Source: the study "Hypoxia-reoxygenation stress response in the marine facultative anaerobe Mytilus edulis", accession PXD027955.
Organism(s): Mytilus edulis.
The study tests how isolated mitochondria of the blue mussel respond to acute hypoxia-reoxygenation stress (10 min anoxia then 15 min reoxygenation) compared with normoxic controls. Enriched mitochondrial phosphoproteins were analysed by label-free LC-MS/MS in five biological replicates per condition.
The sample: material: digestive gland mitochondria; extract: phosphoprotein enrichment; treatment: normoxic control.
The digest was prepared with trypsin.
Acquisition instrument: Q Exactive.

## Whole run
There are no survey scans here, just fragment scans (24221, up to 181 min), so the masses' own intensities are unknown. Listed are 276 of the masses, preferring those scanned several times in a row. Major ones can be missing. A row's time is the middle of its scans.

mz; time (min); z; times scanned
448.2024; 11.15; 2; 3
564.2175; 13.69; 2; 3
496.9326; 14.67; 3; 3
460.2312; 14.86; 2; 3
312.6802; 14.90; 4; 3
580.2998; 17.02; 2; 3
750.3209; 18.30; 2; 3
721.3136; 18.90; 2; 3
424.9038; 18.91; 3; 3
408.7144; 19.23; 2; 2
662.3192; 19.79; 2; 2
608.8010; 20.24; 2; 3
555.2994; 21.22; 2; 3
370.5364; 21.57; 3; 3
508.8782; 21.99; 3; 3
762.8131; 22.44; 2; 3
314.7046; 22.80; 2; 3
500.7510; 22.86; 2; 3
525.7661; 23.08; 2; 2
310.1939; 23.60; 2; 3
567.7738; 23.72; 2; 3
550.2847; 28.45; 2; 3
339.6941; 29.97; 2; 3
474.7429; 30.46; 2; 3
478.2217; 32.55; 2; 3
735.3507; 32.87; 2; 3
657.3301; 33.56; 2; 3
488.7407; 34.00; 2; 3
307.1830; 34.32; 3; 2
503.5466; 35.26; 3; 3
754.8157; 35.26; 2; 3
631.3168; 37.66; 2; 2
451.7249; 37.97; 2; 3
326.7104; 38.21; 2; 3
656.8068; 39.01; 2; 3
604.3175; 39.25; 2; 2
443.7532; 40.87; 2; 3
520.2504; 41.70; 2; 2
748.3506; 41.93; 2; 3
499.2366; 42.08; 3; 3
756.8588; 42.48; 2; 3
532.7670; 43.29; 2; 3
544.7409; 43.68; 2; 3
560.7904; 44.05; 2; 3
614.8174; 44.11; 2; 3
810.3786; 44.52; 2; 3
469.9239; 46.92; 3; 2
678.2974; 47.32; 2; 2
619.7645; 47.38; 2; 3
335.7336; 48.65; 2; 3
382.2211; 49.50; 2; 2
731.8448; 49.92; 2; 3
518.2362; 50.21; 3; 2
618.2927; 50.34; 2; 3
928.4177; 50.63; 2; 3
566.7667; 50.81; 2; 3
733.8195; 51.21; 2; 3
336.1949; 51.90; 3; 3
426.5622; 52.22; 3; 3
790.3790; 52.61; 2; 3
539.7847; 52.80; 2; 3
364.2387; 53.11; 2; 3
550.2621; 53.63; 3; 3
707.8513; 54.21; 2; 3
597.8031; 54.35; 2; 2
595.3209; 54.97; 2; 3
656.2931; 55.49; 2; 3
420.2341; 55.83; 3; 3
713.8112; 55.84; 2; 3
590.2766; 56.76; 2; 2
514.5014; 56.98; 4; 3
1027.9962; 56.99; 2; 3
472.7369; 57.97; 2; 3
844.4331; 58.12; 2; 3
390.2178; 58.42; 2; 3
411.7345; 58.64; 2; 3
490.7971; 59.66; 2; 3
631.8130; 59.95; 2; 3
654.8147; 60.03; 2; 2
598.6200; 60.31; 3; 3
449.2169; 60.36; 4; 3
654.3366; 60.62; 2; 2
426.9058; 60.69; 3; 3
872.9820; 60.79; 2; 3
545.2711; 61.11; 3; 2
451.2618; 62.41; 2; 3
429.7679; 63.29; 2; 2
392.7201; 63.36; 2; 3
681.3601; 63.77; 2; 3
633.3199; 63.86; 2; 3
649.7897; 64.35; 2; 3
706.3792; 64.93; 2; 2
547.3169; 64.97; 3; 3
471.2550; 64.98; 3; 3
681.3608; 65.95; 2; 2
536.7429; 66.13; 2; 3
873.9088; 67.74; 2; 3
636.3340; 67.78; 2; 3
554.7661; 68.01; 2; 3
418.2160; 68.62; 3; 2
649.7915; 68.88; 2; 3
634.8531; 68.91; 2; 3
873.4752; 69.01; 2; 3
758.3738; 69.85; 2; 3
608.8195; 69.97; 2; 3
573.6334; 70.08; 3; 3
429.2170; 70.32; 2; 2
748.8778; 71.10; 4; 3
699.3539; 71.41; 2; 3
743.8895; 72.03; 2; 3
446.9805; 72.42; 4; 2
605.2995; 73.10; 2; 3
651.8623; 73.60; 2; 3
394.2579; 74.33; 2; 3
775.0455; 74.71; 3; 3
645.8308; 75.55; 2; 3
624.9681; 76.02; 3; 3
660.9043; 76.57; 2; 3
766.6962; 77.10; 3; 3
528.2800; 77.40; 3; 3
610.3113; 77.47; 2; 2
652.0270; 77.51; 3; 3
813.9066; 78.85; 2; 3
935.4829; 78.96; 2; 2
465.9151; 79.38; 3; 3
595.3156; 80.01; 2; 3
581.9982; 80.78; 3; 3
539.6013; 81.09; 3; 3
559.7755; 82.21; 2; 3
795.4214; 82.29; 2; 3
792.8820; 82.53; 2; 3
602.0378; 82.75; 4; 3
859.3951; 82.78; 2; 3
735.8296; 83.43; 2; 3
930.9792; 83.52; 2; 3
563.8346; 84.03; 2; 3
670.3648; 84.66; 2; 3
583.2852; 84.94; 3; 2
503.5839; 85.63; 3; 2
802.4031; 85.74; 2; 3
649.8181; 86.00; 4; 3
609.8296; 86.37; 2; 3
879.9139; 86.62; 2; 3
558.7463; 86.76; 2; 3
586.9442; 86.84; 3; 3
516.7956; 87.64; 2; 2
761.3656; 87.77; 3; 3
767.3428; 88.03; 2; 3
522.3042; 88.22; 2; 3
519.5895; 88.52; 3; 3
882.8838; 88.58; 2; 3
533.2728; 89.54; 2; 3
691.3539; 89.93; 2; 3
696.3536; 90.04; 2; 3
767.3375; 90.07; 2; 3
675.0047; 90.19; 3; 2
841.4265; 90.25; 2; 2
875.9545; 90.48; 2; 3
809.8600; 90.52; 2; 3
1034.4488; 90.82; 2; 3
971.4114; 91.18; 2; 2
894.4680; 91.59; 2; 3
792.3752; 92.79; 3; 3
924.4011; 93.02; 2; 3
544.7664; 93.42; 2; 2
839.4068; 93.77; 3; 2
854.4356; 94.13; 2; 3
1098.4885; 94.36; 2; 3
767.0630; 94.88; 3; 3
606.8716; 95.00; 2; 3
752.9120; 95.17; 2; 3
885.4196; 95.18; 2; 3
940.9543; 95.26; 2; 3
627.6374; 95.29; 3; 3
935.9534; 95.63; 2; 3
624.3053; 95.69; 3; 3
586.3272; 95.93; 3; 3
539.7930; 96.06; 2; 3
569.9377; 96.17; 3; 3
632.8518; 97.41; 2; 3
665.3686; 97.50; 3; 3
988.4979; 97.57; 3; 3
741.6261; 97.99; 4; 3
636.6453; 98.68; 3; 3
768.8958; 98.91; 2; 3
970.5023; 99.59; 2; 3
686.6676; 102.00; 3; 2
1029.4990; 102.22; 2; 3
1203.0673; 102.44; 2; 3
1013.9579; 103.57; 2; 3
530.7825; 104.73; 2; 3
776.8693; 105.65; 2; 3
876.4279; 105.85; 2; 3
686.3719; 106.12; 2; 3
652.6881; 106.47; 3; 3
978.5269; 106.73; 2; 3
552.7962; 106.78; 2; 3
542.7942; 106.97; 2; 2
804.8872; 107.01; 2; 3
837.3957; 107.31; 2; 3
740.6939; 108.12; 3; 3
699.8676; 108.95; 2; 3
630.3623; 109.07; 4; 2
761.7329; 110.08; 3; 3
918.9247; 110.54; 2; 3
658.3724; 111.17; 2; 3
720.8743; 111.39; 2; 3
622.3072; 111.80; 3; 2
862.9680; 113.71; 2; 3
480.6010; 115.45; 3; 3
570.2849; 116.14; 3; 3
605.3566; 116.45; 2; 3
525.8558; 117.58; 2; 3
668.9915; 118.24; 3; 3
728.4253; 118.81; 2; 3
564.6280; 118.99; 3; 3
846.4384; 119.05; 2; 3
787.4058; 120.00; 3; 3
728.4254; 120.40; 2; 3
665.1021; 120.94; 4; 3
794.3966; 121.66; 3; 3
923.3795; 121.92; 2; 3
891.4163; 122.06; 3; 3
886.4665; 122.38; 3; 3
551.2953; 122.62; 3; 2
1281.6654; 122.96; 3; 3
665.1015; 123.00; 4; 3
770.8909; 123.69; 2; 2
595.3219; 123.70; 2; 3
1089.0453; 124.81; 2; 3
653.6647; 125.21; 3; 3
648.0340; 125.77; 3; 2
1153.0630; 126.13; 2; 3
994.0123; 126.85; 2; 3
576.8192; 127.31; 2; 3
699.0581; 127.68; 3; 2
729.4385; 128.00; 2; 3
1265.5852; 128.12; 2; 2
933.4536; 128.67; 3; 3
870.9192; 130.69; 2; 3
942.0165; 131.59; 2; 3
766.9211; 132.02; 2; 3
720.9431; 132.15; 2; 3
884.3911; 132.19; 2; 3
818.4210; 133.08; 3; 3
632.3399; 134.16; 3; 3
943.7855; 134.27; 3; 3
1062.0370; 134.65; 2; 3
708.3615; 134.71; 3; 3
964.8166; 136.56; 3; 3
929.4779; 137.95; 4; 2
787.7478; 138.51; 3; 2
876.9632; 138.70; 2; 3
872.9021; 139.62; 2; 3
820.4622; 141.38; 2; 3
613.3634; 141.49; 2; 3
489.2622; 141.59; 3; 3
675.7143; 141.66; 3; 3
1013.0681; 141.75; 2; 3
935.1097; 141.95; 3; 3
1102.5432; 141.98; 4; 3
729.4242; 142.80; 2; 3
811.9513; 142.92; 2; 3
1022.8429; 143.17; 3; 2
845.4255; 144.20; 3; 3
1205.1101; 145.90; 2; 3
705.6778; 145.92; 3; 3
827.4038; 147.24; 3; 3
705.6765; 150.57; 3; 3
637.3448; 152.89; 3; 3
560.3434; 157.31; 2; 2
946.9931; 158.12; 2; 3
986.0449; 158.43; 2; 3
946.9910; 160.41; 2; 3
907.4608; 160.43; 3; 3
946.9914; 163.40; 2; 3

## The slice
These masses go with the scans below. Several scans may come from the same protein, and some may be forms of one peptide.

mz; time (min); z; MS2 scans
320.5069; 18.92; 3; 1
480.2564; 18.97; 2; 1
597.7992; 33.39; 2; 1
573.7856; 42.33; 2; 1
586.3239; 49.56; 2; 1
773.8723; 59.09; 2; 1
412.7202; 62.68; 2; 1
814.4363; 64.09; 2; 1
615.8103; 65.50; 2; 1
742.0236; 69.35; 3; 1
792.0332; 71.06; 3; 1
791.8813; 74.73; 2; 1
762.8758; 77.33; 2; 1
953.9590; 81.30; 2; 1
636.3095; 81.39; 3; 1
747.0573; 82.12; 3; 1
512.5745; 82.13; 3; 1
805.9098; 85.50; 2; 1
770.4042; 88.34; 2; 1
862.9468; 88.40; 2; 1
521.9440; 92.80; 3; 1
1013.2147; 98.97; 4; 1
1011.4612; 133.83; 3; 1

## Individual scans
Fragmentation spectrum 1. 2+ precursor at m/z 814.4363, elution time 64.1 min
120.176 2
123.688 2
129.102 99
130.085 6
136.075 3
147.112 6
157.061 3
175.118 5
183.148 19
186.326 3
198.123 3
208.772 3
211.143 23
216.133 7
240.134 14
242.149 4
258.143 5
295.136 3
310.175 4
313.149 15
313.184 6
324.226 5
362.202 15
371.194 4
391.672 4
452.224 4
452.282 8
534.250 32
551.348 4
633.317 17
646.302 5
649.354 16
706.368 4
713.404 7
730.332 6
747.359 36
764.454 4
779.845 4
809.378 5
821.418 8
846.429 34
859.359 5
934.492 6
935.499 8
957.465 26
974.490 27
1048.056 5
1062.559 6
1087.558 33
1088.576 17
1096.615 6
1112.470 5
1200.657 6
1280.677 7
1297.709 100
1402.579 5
Likeliest peptide: no peptide assigned

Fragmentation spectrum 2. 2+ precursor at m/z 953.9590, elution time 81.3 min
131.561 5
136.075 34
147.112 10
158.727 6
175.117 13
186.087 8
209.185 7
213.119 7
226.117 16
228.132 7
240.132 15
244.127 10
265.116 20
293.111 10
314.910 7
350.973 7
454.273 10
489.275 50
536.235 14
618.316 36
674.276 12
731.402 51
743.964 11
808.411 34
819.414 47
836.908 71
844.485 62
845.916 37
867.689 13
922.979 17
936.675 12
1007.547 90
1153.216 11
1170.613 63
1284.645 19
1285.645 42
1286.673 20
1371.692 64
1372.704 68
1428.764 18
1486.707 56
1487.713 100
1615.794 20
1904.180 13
Likeliest peptide: YEKDSNYYLLESVQR
Confidence: almost certain
Peak identities:
136.075 → immonium Y
175.117 → y1
228.132 → int(VQ)
244.127 → int(KD)
265.116 → a2
293.111 → b2
489.275 → y4
536.235 → b4
618.316 → y5
731.402 → y6
844.485 → y7
1007.547 → y8
1170.613 → y9
1284.645 → y10
1371.692 → y11
1372.704 → y11 13C
1486.707 → y12
1487.713 → y12 13C

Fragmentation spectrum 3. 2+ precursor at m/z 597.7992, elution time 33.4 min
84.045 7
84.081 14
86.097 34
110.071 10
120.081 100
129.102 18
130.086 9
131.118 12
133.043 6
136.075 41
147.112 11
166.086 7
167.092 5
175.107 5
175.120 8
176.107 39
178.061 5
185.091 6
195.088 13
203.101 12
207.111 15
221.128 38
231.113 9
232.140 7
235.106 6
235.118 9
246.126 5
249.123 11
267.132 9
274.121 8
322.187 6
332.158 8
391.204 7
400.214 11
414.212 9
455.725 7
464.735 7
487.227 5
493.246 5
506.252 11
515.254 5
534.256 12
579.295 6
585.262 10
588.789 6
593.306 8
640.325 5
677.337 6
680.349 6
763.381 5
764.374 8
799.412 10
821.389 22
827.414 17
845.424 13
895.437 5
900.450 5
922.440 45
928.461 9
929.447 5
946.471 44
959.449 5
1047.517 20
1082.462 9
Likeliest peptide: FTTSRPHTTF
Confidence: almost certain
Peak identities:
110.071 → immonium H
120.081 → immonium F
166.086 → y1
175.107 → int(TT-CO)
185.091 → int(TT-H2O)
203.101 → int(TT)
221.128 → a2
231.113 → b2-H2O
235.118 → int(PH)
249.123 → b2
267.132 → y2
332.158 → b3-H2O
414.212 → b7++
455.725 → b8-H2O++
464.735 → b8++
487.227 → y4-H2O
506.252 → b9-H2O++
515.254 → b9++
588.789 → precursor-H2O++
593.306 → b5
827.414 → b7
845.424 → y7
928.461 → b8
929.447 → y8-NH3
946.471 → y8
1047.517 → y9

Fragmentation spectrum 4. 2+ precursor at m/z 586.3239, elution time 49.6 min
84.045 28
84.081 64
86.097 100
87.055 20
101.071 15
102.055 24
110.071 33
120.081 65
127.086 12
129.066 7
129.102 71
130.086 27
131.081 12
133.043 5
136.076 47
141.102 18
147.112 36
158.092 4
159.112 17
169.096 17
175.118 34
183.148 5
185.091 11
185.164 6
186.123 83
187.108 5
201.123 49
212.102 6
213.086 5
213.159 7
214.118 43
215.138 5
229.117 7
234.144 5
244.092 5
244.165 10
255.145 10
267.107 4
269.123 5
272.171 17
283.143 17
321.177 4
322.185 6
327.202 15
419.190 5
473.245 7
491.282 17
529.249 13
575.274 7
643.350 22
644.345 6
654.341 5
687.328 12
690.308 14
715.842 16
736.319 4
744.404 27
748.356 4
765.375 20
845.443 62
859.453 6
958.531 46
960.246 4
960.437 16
Likeliest peptide: NVITTGISNPR
Confidence: almost certain
Peak identities:
86.097 → immonium L/I
87.055 → a1
158.092 → y1-NH3
175.118 → y1
186.123 → a2
214.118 → b2
255.145 → y2-NH3
272.171 → y2
327.202 → b3
473.245 → y4
643.350 → y6
744.404 → y7
845.443 → y8
958.531 → y9

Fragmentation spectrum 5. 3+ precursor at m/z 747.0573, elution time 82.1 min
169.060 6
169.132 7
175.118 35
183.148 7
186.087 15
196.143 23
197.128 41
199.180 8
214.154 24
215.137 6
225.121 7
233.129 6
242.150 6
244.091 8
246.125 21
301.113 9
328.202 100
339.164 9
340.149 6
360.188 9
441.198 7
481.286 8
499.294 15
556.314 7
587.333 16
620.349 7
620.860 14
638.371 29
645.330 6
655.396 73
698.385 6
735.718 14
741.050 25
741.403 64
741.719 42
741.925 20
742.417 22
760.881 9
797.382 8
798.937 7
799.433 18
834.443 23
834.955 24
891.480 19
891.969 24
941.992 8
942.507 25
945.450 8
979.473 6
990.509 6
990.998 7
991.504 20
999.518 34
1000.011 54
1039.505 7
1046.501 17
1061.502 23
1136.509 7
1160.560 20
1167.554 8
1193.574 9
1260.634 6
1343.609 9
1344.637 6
Likeliest peptide: QLDTNADLEKIEVDPINRR
Confidence: highly likely
Peak identities:
175.118 → y1
214.154 → a2
225.121 → b2-NH3
242.150 → b2
301.113 → int(NAD)
328.202 → y5++
339.164 → b3-H2O
340.149 → b3-NH3
441.198 → b4-NH3
481.286 → int(PINR)
556.314 → y9++
638.371 → y5-NH3
655.396 → y5
741.050 → precursor-H2O+++
798.937 → y13++
834.443 → y14++
891.480 → y15++
941.992 → y16++
990.509 → y17-H2O++
990.998 → y17-NH3++
999.518 → y17++
1000.011 → y17++ 13C

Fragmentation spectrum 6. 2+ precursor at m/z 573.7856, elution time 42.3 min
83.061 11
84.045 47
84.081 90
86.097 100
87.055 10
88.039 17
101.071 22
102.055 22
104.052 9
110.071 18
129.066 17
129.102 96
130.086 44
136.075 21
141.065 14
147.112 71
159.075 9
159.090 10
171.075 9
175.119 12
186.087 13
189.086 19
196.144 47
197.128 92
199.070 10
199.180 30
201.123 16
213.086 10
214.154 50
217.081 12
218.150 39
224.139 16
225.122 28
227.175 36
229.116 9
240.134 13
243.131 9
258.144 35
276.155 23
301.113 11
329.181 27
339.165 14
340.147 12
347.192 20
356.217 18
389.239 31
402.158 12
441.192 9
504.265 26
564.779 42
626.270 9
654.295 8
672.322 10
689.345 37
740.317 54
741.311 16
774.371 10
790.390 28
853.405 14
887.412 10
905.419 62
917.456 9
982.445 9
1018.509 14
Likeliest peptide: QLDTNADLEK
Confidence: almost certain
Peak identities:
84.045 → immonium E-H2O
84.081 → immonium K-NH3
86.097 → immonium L/I
87.055 → immonium N
88.039 → immonium D
101.071 → a1
102.055 → immonium E
129.102 → y1-H2O
130.086 → y1-NH3
147.112 → y1
186.087 → int(NA)
189.086 → int(DT-CO)
199.070 → int(DT-H2O)
201.123 → int(LD-CO)
214.154 → a2
217.081 → int(DT)
224.139 → b2-H2O
225.122 → b2-NH3
229.116 → int(LD)
243.131 → int(LE)
258.144 → y2-H2O
276.155 → y2
301.113 → int(NAD)
329.181 → a3
339.165 → b3-H2O
340.147 → b3-NH3
389.239 → y3
504.265 → y4
564.779 → precursor-H2O++
626.270 → b6-NH3
672.322 → y6-NH3
689.345 → y6
740.317 → b7-H2O
790.390 → y7
853.405 → b8-H2O
887.412 → y8-H2O
905.419 → y8
982.445 → b9-H2O
1018.509 → y9

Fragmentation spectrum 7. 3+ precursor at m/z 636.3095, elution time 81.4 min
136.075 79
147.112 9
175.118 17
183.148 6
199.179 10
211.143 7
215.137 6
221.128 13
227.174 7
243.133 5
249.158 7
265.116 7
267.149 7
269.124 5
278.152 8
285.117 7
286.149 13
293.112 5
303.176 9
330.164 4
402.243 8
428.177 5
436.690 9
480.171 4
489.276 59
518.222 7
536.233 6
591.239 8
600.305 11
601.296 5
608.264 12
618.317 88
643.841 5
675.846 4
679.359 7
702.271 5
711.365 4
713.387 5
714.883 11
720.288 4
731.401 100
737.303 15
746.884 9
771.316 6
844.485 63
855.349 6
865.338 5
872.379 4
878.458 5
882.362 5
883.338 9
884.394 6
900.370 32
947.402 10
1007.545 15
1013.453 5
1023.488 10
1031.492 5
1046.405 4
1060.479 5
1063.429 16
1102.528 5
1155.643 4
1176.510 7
The same neutral mass as scan 2, in a different charge state and at about the same time. Recurring here: scan 2's b2, b4, y1, y4, y5, y6, y7 and y8.
Likeliest peptide: YEKDSNYYLLESVQR
Confidence: almost certain
Peak identities:
136.075 → immonium Y
175.118 → y1
199.179 → int(LL-CO)
215.137 → int(LE-CO)
227.174 → int(LL)
243.133 → int(LE)
265.116 → a2
286.149 → y2-NH3
293.112 → b2
303.176 → y2
330.164 → int(LES)
402.243 → y3
480.171 → int(DSNY)
489.276 → y4
518.222 → b4-H2O
536.233 → b4
600.305 → y5-H2O
601.296 → y5-NH3
618.317 → y5
713.387 → y6-H2O
731.401 → y6
737.303 → b6
844.485 → y7
872.379 → a7
882.362 → b7-H2O
883.338 → b7-NH3
900.370 → b7
1007.545 → y8
1046.405 → b8-NH3
1063.429 → b8
1176.510 → b9

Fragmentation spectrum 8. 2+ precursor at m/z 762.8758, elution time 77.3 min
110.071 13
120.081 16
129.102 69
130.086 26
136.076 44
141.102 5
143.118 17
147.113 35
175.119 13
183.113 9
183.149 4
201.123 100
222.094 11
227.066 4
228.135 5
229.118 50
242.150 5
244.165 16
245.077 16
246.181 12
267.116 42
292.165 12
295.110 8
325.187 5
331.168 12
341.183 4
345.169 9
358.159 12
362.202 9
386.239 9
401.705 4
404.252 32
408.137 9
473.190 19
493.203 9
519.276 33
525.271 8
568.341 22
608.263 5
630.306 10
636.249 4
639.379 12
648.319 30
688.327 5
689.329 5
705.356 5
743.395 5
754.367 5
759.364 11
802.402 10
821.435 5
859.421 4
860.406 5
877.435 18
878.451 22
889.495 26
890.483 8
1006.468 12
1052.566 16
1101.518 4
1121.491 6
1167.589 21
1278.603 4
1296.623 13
Likeliest peptide: DLEDYKIEN[Deamidated]GTVK
Confidence: almost certain
Peak identities:
129.102 → y1-H2O
130.086 → y1-NH3
136.076 → immonium Y
147.113 → y1
201.123 → a2
227.066 → int(ED-H2O)
229.118 → b2
245.077 → int(ED)
246.181 → y2
292.165 → int(YK)
358.159 → b3
386.239 → y4-H2O
404.252 → y4
408.137 → int(EDY)
473.190 → b4
519.276 → y5
630.306 → y6-H2O
636.249 → b5
648.319 → y6
705.356 → y12++
743.395 → y7-H2O
754.367 → precursor-NH3++
859.421 → b7-H2O
860.406 → b7-NH3
877.435 → b7
889.495 → y8
1006.468 → b8
1052.566 → y9
1121.491 → b9
1167.589 → y10
1278.603 → y11-H2O
1296.623 → y11

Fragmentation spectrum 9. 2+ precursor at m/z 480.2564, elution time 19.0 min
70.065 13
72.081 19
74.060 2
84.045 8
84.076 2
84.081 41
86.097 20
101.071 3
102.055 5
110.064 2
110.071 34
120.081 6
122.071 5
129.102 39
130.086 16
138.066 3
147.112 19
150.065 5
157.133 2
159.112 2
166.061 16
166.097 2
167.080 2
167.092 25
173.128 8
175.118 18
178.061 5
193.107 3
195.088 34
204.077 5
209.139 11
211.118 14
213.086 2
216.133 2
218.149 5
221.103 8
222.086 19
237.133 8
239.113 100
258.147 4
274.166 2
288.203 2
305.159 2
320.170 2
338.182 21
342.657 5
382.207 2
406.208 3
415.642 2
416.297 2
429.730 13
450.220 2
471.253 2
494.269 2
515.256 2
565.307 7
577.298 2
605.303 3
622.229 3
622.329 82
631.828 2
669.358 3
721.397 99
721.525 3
Likeliest peptide: THVGAATFR
Confidence: almost certain
Peak identities:
72.081 → immonium V
74.060 → a1
110.071 → immonium H
120.081 → immonium F
175.118 → y1
209.139 → int(HV-CO)
211.118 → a2
221.103 → b2-H2O
237.133 → int(HV)
239.113 → b2
305.159 → y2-NH3
320.170 → b3-H2O
338.182 → b3
406.208 → y3-NH3
429.730 → y8++
471.253 → precursor-H2O++
494.269 → y4
565.307 → y5
605.303 → y6-NH3
622.329 → y6
721.397 → y7

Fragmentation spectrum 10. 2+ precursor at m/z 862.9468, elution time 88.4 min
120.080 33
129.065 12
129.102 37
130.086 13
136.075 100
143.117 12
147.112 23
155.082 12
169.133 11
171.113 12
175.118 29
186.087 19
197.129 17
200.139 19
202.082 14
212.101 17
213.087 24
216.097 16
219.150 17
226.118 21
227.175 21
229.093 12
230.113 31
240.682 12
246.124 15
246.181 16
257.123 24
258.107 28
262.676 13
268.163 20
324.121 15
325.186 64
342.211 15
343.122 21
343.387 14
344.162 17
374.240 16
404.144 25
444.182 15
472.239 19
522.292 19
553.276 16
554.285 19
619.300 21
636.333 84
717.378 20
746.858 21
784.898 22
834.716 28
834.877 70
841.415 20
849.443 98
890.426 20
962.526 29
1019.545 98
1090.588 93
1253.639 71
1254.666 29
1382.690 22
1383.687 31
Likeliest peptide: LTQEYAGLGGNVEFVK
Confidence: almost certain
Peak identities:
120.080 → immonium F
129.065 → int(AG)
129.102 → y1-H2O
130.086 → y1-NH3
136.075 → immonium Y
143.117 → int(GL-CO)
147.112 → y1
171.113 → int(GL)
197.129 → b2-H2O
212.101 → int(TQ-H2O)
229.093 → int(GGN)
230.113 → int(TQ)
246.181 → y2
258.107 → int(QE)
325.186 → b3-H2O
472.239 → b4
522.292 → y4
849.443 → y8
962.526 → y9
1019.545 → y10
1090.588 → y11
1253.639 → y12
1382.690 → y13
1383.687 → y13 13C

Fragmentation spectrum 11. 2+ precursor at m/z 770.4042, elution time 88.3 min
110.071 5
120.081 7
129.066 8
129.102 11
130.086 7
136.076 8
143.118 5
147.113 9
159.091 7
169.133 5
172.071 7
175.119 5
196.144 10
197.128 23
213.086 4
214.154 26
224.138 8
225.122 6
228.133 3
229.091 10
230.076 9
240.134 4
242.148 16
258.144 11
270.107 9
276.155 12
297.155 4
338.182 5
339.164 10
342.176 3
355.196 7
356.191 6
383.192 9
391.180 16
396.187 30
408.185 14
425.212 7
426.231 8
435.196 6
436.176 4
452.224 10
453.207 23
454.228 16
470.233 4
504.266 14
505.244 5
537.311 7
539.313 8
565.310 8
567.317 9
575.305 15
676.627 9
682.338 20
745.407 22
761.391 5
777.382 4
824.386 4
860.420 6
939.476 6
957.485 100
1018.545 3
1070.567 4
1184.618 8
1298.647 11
Likeliest peptide: QLNGGIPDGLAIDEK
Confidence: almost certain
Peak identities:
129.102 → y1-H2O
130.086 → y1-NH3
147.113 → y1
172.071 → int(NG)
213.086 → int(PD)
214.154 → a2
224.138 → b2-H2O
225.122 → b2-NH3
228.133 → int(LN)
229.091 → int(NGG)
242.148 → b2
258.144 → y2-H2O
270.107 → int(PDG)
276.155 → y2
338.182 → b3-H2O
339.164 → b3-NH3
342.176 → int(LNGG)
356.191 → b3
383.192 → int(GIPD)
391.180 → y3
396.187 → b4-NH3
452.224 → b5-H2O
453.207 → b5-NH3
454.228 → int(PDGLA)
470.233 → b5
504.266 → y4
565.310 → b6-H2O
575.305 → y5
745.407 → y7
761.391 → precursor-H2O++
777.382 → b8-H2O
860.420 → y8
939.476 → y9-H2O
957.485 → y9
1070.567 → y10
1184.618 → y12
1298.647 → y13

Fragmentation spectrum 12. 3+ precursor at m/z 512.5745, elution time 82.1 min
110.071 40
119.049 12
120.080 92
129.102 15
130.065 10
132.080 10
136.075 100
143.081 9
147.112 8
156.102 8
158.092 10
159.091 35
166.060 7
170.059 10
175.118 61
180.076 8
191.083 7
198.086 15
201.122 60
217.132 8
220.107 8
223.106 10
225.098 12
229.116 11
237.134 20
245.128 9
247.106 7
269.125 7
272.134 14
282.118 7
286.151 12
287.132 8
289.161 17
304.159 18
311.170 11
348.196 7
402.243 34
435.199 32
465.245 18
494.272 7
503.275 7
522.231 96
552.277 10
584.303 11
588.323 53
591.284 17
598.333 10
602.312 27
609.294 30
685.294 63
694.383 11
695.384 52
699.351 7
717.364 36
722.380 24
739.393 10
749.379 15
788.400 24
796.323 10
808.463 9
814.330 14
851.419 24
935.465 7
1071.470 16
Likeliest peptide: DIVHSGLEYSMER
Confidence: almost certain
Peak identities:
110.071 → immonium H
136.075 → immonium Y
158.092 → y1-NH3
175.118 → y1
201.122 → a2
225.098 → int(HS)
229.116 → b2
237.134 → int(VH)
282.118 → int(HSG)
286.151 → y2-H2O
287.132 → y2-NH3
304.159 → y2
435.199 → y3
465.245 → b4
522.231 → y4
552.277 → b5
591.284 → b6-H2O
609.294 → b6
685.294 → y5
694.383 → a7
722.380 → b7
796.323 → y6-H2O
814.330 → y6
851.419 → b8
1071.470 → y9

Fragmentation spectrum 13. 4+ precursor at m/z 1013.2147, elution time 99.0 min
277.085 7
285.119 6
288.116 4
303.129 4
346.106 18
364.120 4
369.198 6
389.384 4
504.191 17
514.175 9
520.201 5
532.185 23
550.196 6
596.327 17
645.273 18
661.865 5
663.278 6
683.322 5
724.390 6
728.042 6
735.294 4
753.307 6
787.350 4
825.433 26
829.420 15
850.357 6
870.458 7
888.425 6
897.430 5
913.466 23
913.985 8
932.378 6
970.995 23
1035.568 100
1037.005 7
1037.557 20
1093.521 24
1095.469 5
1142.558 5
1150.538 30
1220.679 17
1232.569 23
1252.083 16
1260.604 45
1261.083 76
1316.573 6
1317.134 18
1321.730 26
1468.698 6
Likeliest peptide: EM[Oxidation]SWIADTYSNTLGYNDMNSSAC[Carbamidomethyl]VTGKPITQGGIHGR as its M+2 isotope
Confidence: more likely than not
Peak identities:
277.085 → b2
285.119 → int(SNT-H2O)
288.116 → int(ADT)
303.129 → int(SNT)
346.106 → b3-H2O
364.120 → b3
369.198 → y3
532.185 → b4-H2O
550.196 → b4
596.327 → y6
645.273 → b5-H2O
663.278 → b5
724.390 → y7
825.433 → y8
913.466 → y18++
932.378 → b8-H2O
1035.568 → y10
1093.521 → y21++
1150.538 → y22++
1220.679 → y12
1252.083 → y24-NH3++
1260.604 → y24++
1317.134 → y25++
1321.730 → y13

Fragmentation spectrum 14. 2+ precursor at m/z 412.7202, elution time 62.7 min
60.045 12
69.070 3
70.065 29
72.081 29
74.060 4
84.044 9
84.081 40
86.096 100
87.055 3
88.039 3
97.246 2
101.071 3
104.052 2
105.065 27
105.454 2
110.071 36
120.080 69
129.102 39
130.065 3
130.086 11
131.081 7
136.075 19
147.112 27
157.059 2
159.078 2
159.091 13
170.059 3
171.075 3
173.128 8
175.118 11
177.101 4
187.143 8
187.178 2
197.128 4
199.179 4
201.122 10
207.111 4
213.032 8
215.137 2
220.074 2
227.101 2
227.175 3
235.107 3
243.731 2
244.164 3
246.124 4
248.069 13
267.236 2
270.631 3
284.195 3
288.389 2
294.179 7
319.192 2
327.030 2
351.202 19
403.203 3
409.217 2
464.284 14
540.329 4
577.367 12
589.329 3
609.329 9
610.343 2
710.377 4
Likeliest peptide: SC[Carbamidomethyl]LIGFK
Confidence: almost certain
Peak identities:
60.045 → a1
84.081 → immonium K-NH3
86.096 → immonium L/I
120.080 → immonium F
129.102 → y1-H2O
130.086 → y1-NH3
147.112 → y1
199.179 → int(LI-CO)
220.074 → a2
227.175 → int(LI)
248.069 → b2
284.195 → int(LIG)
294.179 → y2
351.202 → y3
464.284 → y4
577.367 → y5

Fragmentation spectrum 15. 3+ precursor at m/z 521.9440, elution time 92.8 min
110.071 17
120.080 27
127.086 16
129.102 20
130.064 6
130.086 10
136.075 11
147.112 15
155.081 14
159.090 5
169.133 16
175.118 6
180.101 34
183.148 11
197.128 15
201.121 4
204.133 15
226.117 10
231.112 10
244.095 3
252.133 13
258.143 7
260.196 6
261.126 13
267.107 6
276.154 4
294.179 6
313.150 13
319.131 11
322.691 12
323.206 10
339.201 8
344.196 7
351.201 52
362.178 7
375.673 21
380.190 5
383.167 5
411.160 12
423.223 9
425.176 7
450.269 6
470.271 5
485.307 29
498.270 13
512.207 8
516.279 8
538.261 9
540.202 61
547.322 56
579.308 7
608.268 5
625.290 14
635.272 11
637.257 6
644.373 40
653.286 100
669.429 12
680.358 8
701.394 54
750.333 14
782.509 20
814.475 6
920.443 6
Likeliest peptide: DGTHELPIGPPVFGK
Confidence: almost certain
Peak identities:
110.071 → immonium H
120.080 → immonium F
127.086 → int(GP-CO)
129.102 → y1-H2O
130.086 → y1-NH3
147.112 → y1
155.081 → int(GP)
169.133 → int(PV-CO)
197.128 → int(PV)
204.133 → y2
252.133 → int(GPP)
267.107 → int(HE)
294.179 → int(PPV)
322.691 → y6++
344.196 → int(PVF)
351.201 → y3
362.178 → int(HEL-H2O)
375.673 → b7++
380.190 → int(HEL)
383.167 → a4
411.160 → b4
425.176 → int(GTHE)
450.269 → y4
498.270 → int(PPVFG)
512.207 → a5
540.202 → b5
547.322 → y5
625.290 → a6
635.272 → b6-H2O
644.373 → y6
653.286 → b6
701.394 → y7
750.333 → b7
814.475 → y8
920.443 → b9

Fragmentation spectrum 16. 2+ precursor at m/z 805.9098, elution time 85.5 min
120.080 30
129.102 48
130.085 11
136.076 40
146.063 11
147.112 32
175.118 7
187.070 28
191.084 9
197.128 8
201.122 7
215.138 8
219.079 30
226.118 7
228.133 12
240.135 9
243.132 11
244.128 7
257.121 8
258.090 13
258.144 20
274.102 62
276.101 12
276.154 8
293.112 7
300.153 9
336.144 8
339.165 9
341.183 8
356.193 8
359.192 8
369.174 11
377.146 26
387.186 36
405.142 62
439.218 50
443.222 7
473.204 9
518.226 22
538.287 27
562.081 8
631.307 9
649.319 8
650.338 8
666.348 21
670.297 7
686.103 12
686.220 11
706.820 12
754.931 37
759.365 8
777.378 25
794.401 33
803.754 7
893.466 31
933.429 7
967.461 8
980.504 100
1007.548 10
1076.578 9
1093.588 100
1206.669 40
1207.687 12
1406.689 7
Likeliest peptide: MSGEILSVQQVYEK
Confidence: almost certain
Peak identities:
129.102 → y1-H2O
130.085 → y1-NH3
136.076 → immonium Y
147.112 → y1
187.070 → int(GE)
191.084 → a2
201.122 → int(LS)
215.138 → int(EI-CO)
219.079 → b2
228.133 → int(VQ)
243.132 → int(EI)
257.121 → int(QQ)
258.090 → b3-H2O
258.144 → y2-H2O
274.102 → int(SGE)
276.101 → b3
276.154 → y2
293.112 → int(YE)
300.153 → int(GEI)
356.193 → int(VQQ)
377.146 → a4
387.186 → int(SGEI)
405.142 → b4
439.218 → y3
443.222 → int(SVQQ)
518.226 → b5
538.287 → y4
631.307 → b6
649.319 → y5-NH3
666.348 → y5
777.378 → y6-NH3
794.401 → y6
893.466 → y7
980.504 → y8
1093.588 → y9
1206.669 → y10

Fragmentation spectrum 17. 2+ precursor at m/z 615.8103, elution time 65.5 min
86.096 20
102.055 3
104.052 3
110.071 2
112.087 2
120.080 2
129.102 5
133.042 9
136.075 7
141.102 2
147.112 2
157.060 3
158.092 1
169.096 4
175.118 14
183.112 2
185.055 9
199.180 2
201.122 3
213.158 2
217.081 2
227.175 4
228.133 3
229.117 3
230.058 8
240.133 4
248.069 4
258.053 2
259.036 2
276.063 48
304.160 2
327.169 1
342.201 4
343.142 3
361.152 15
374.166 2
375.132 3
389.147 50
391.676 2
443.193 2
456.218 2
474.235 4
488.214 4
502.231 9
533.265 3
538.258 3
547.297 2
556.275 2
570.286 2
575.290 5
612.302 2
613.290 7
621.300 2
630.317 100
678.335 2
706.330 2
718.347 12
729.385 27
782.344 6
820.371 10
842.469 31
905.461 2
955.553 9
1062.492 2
Likeliest peptide: C[Carbamidomethyl]DILVPAASER
Confidence: almost certain
Peak identities:
86.096 → immonium L/I
102.055 → immonium E
112.087 → immonium R-NH3
133.042 → a1
141.102 → int(PA-CO)
158.092 → y1-NH3
169.096 → int(PA)
175.118 → y1
199.180 → int(IL-CO)
201.122 → int(DI-CO)
213.158 → int(LV)
217.081 → int(SE)
227.175 → int(IL)
229.117 → int(DI)
240.133 → int(PAA)
248.069 → a2
258.053 → b2-H2O
276.063 → b2
304.160 → y2
342.201 → int(DIL)
361.152 → a3
374.166 → y3-NH3
389.147 → b3
474.235 → a4
502.231 → b4
533.265 → y5
612.302 → y6-H2O
613.290 → y6-NH3
630.317 → y6
729.385 → y7
842.469 → y8
955.553 → y9

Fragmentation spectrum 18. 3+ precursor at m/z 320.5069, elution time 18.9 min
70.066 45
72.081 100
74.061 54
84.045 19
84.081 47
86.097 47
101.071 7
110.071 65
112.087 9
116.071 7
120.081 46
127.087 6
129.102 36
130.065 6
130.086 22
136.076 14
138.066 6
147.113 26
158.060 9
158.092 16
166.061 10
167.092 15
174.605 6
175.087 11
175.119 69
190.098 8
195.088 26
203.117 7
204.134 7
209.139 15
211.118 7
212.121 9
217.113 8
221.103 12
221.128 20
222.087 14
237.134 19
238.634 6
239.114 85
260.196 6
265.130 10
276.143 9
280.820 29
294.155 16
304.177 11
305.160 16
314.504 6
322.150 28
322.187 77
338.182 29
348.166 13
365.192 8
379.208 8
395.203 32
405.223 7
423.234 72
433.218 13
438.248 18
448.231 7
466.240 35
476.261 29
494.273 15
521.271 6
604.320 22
The same neutral mass as scan 9, in a different charge state and at about the same time. The peaks in common include scan 9's b2, b3, y1 and y4.
Likeliest peptide: THVGAATFR
Confidence: almost certain
Peak identities:
72.081 → immonium V
74.061 → a1
110.071 → immonium H
112.087 → immonium R-NH3
120.081 → immonium F
158.092 → y1-NH3
175.119 → y1
203.117 → y3-H2O++
209.139 → int(HV-CO)
211.118 → a2
212.121 → y3++
221.103 → b2-H2O
237.134 → int(HV)
238.634 → y4-H2O++
239.114 → b2
294.155 → int(HVG)
304.177 → y2-H2O
305.160 → y2-NH3
314.504 → precursor-H2O+++
322.187 → y2
338.182 → b3
365.192 → int(HVGA)
395.203 → b4
405.223 → y3-H2O
423.234 → y3
438.248 → a5
448.231 → b5-H2O
466.240 → b5
476.261 → y4-H2O
494.273 → y4
604.320 → y6-H2O

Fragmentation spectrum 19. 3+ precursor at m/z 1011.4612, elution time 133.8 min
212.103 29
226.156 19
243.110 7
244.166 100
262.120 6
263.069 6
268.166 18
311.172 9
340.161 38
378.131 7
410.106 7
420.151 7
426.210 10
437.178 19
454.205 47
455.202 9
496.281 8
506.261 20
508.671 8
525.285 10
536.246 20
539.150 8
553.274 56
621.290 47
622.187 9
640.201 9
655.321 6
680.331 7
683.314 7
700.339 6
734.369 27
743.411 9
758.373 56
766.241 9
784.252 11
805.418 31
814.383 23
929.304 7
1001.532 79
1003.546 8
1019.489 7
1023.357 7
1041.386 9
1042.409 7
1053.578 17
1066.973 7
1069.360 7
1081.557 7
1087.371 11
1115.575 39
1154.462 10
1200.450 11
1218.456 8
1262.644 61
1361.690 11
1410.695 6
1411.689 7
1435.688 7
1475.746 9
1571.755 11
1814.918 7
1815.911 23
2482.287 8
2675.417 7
Likeliest peptide: M[Oxidation]DM[Oxidation]ETGSYSAIPNQNVFNPVAIDFDPK
Confidence: almost certain
Peak identities:
212.103 → int(PN)
226.156 → y2-H2O
243.110 → int(NQ)
244.166 → y2
262.120 → int(FN)
263.069 → b2
268.166 → int(PVA)
311.172 → int(NPV)
340.161 → int(PNQ)
378.131 → int(M[Oxidation]ET)
410.106 → b3
454.205 → int(PNQN)
496.281 → int(PVAID)
506.261 → y4
539.150 → b4
553.274 → int(PNQNV)
621.290 → y5
622.187 → b5-H2O
640.201 → b5
700.339 → int(PNQNVF)
734.369 → y6
766.241 → b7-H2O
784.252 → b7
805.418 → y7
929.304 → b8-H2O
1001.532 → y9
1041.386 → b10-CH4SO
1087.371 → b10-H2O
1115.575 → y10
1154.462 → b11-CH4SO
1200.450 → b11-H2O
1218.456 → b11
1262.644 → y11
1361.690 → y12
1475.746 → y13
1814.918 → y16

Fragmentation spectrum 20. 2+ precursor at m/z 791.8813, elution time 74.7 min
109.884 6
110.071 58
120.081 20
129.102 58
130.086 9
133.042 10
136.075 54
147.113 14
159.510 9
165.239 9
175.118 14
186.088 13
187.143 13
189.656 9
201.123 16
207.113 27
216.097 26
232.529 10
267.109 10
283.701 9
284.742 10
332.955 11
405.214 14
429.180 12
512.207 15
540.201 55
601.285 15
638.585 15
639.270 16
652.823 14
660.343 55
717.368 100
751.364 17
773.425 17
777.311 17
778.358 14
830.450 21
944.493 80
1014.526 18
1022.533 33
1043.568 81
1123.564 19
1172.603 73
Likeliest peptide: DGTHEVNIGPPSFGR
Confidence: almost certain
Peak identities:
110.071 → immonium H
120.081 → immonium F
175.118 → y1
267.109 → int(HE)
512.207 → a5
540.201 → b5
639.270 → b6
660.343 → y6
717.368 → y7
830.450 → y8
944.493 → y9
1043.568 → y10
1172.603 → y11

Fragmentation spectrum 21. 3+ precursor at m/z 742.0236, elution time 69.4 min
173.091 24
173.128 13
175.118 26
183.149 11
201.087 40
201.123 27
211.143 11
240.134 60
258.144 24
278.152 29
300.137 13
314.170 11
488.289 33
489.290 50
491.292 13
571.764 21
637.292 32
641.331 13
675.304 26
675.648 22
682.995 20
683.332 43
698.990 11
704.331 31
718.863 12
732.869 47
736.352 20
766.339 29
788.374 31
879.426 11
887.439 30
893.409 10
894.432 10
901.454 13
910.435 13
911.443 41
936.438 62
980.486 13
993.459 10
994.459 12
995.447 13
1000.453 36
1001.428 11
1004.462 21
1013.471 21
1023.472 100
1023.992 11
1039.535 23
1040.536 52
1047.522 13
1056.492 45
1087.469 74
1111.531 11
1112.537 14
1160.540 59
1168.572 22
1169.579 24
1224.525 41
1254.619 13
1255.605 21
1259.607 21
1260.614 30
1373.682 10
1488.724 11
Likeliest peptide: ISGASEKDIVHSGLEYSM[Oxidation]ER
Confidence: almost certain
Peak identities:
173.128 → a2
175.118 → y1
201.123 → b2
240.134 → b3-H2O
258.144 → b3
637.292 → y5-CH4SO
641.331 → b13++
704.331 → y19+++
736.352 → precursor-NH3+++
766.339 → y6-CH4SO
788.374 → b8
887.439 → b17++
901.454 → b9
936.438 → y8-CH4SO
1023.472 → y9-CH4SO
1087.469 → y9
1224.525 → y10

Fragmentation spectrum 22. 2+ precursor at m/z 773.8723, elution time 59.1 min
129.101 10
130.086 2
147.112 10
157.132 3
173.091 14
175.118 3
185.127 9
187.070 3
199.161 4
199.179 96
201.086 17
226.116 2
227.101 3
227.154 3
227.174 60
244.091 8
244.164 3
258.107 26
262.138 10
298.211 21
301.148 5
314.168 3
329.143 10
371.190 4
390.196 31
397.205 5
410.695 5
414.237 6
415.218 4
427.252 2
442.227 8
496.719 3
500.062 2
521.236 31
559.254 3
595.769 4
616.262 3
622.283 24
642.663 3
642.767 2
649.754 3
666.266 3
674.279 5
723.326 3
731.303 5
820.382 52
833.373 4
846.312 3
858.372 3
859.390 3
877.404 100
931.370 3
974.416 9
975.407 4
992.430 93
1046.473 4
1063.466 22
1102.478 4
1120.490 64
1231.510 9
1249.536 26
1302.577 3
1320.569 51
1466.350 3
Likeliest peptide: IIAEGAN[Deamidated]GPTTMGADK
Confidence: almost certain
Peak identities:
129.101 → y1-H2O
130.086 → y1-NH3
147.112 → y1
157.132 → int(IA-CO)
173.091 → int(AE-CO)
185.127 → int(IA)
187.070 → int(EG)
199.179 → a2
201.086 → int(AE)
227.174 → b2
244.091 → int(GAN[Deamidated])
258.107 → int(AEG)
262.138 → y2
298.211 → b3
314.168 → int(IAE)
329.143 → int(AEGA)
371.190 → int(IAEG)
390.196 → y4
410.695 → y8++
427.252 → b4
496.719 → y10++
521.236 → y5
559.254 → int(PTTMGA)
616.262 → y13-H2O++
622.283 → y6
723.326 → y7
820.382 → y8
859.390 → y9-H2O
877.404 → y9
974.416 → y10-H2O
975.407 → y10-NH3
992.430 → y10
1063.466 → y11
1102.478 → y12-H2O
1120.490 → y12
1231.510 → y13-H2O
1249.536 → y13
1320.569 → y14

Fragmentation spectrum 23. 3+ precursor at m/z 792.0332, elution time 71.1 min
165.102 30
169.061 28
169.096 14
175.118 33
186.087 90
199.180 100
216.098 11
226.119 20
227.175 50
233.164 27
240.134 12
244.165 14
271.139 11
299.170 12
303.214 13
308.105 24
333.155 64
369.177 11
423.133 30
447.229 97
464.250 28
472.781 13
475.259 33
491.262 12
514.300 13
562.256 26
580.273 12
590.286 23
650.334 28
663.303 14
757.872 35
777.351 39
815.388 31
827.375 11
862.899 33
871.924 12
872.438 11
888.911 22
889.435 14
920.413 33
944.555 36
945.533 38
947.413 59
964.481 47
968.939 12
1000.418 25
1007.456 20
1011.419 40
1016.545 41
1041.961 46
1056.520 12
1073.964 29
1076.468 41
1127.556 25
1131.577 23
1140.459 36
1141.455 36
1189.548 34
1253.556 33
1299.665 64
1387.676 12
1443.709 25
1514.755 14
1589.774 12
Likeliest peptide: LIFC[Carbamidomethyl]DAGTNKIESM[Oxidation]NTDGSQR as its M+1 isotope
Confidence: almost certain
Peak identities:
175.118 → y1
199.180 → a2
227.175 → b2
423.133 → int(FC[Carbamidomethyl]D)
447.229 → y4
562.256 → y5
663.303 → y6
777.351 → b7
827.375 → y15++
862.899 → y16++
920.413 → y17++
947.413 → y9-CH4SO
1000.418 → y18++
1011.419 → y9
1041.961 → y19-CH4SO++
1073.964 → y19++
1140.459 → y10
1141.455 → y10 13C
1189.548 → y11-CH4SO
1253.556 → y11

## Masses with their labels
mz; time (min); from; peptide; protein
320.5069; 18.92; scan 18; THVGAATFR; LRP5_6 (A0A8S3TL55)
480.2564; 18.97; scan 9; THVGAATFR; LRP5_6 (A0A8S3TL55)
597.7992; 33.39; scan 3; FTTSRPHTTF; 60S ribosomal protein L18a (A0A8S3V934)
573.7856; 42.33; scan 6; QLDTNADLEK; LRP5_6 (A0A8S3TL55)
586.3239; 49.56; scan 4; NVITTGISNPR; LRP5_6 (A0A8S3TL55)
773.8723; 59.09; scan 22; IIAEGAN[Deamidated]GPTTMGADK; Glutamate dehydrogenase (A0A8S3S6K6)
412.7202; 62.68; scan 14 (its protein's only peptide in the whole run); SC[Carbamidomethyl]LIGFK; Sulfhydryl light chain (A0A8S3PY01) (rests on one peptide)
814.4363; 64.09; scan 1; unassigned; -
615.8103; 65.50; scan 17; C[Carbamidomethyl]DILVPAASER; Glutamate dehydrogenase (A0A8S3S6K6)
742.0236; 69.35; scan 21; ISGASEKDIVHSGLEYSM[Oxidation]ER; Glutamate dehydrogenase (A0A8S3S6K6)
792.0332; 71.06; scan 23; LIFC[Carbamidomethyl]DAGTNKIESM[Oxidation]NTDGSQR as its M+1 isotope; a variant or close relative of LRP5_6 (A0A8S3TL55)
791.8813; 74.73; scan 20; DGTHEVNIGPPSFGR; LRP5_6 (A0A8S3TL55)
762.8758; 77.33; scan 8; DLEDYKIEN[Deamidated]GTVK; Glutamate dehydrogenase (A0A8S3S6K6)
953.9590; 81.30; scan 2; YEKDSNYYLLESVQR; Glutamate dehydrogenase (A0A8S3S6K6)
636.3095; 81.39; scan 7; YEKDSNYYLLESVQR; Glutamate dehydrogenase (A0A8S3S6K6)
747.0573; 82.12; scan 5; QLDTNADLEKIEVDPINRR; LRP5_6 (A0A8S3TL55)
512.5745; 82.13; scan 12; DIVHSGLEYSMER; Glutamate dehydrogenase (A0A8S3S6K6)
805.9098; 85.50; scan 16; MSGEILSVQQVYEK; 60S ribosomal protein L18a (A0A8S3V934)
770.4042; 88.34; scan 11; QLNGGIPDGLAIDEK; LRP5_6 (A0A8S3TL55)
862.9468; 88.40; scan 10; LTQEYAGLGGNVEFVK; SAM50 (A0A8S3STP7)
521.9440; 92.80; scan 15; DGTHELPIGPPVFGK; a variant or close relative of LRP5_6 (A0A8S3TL55)
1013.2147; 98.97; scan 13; EM[Oxidation]SWIADTYSNTLGYNDMNSSAC[Carbamidomethyl]VTGKPITQGGIHGR as its M+2 isotope (uncertain); Glutamate dehydrogenase (A0A8S3S6K6), if the peptide is right
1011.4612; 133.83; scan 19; M[Oxidation]DM[Oxidation]ETGSYSAIPNQNVFNPVAIDFDPK; a variant or close relative of LRP5_6 (A0A8S3TL55)

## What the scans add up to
- Scans 2, 7, 8, 12, 17, 21 and 22: 6 peptides of Glutamate dehydrogenase (MEDL_31120, A0A8S3S6K6). These scans cover residues 323-335, 352-362, 376-391, 434-448 and 473-492 of its 534 residues. Scan 13 may belong here too.
- Scans 3 and 16: 2 peptides of 60S ribosomal protein L18a (MEDL_65605, A0A8S3V934). These scans cover residues 57-70 and 167-176 of its 176 residues.
- Scans 4, 5, 6, 9, 11, 15, 18, 19, 20 and 23: 9 peptides of LRP5_6 (MEDL_45091, A0A8S3TL55) or of its close relatives.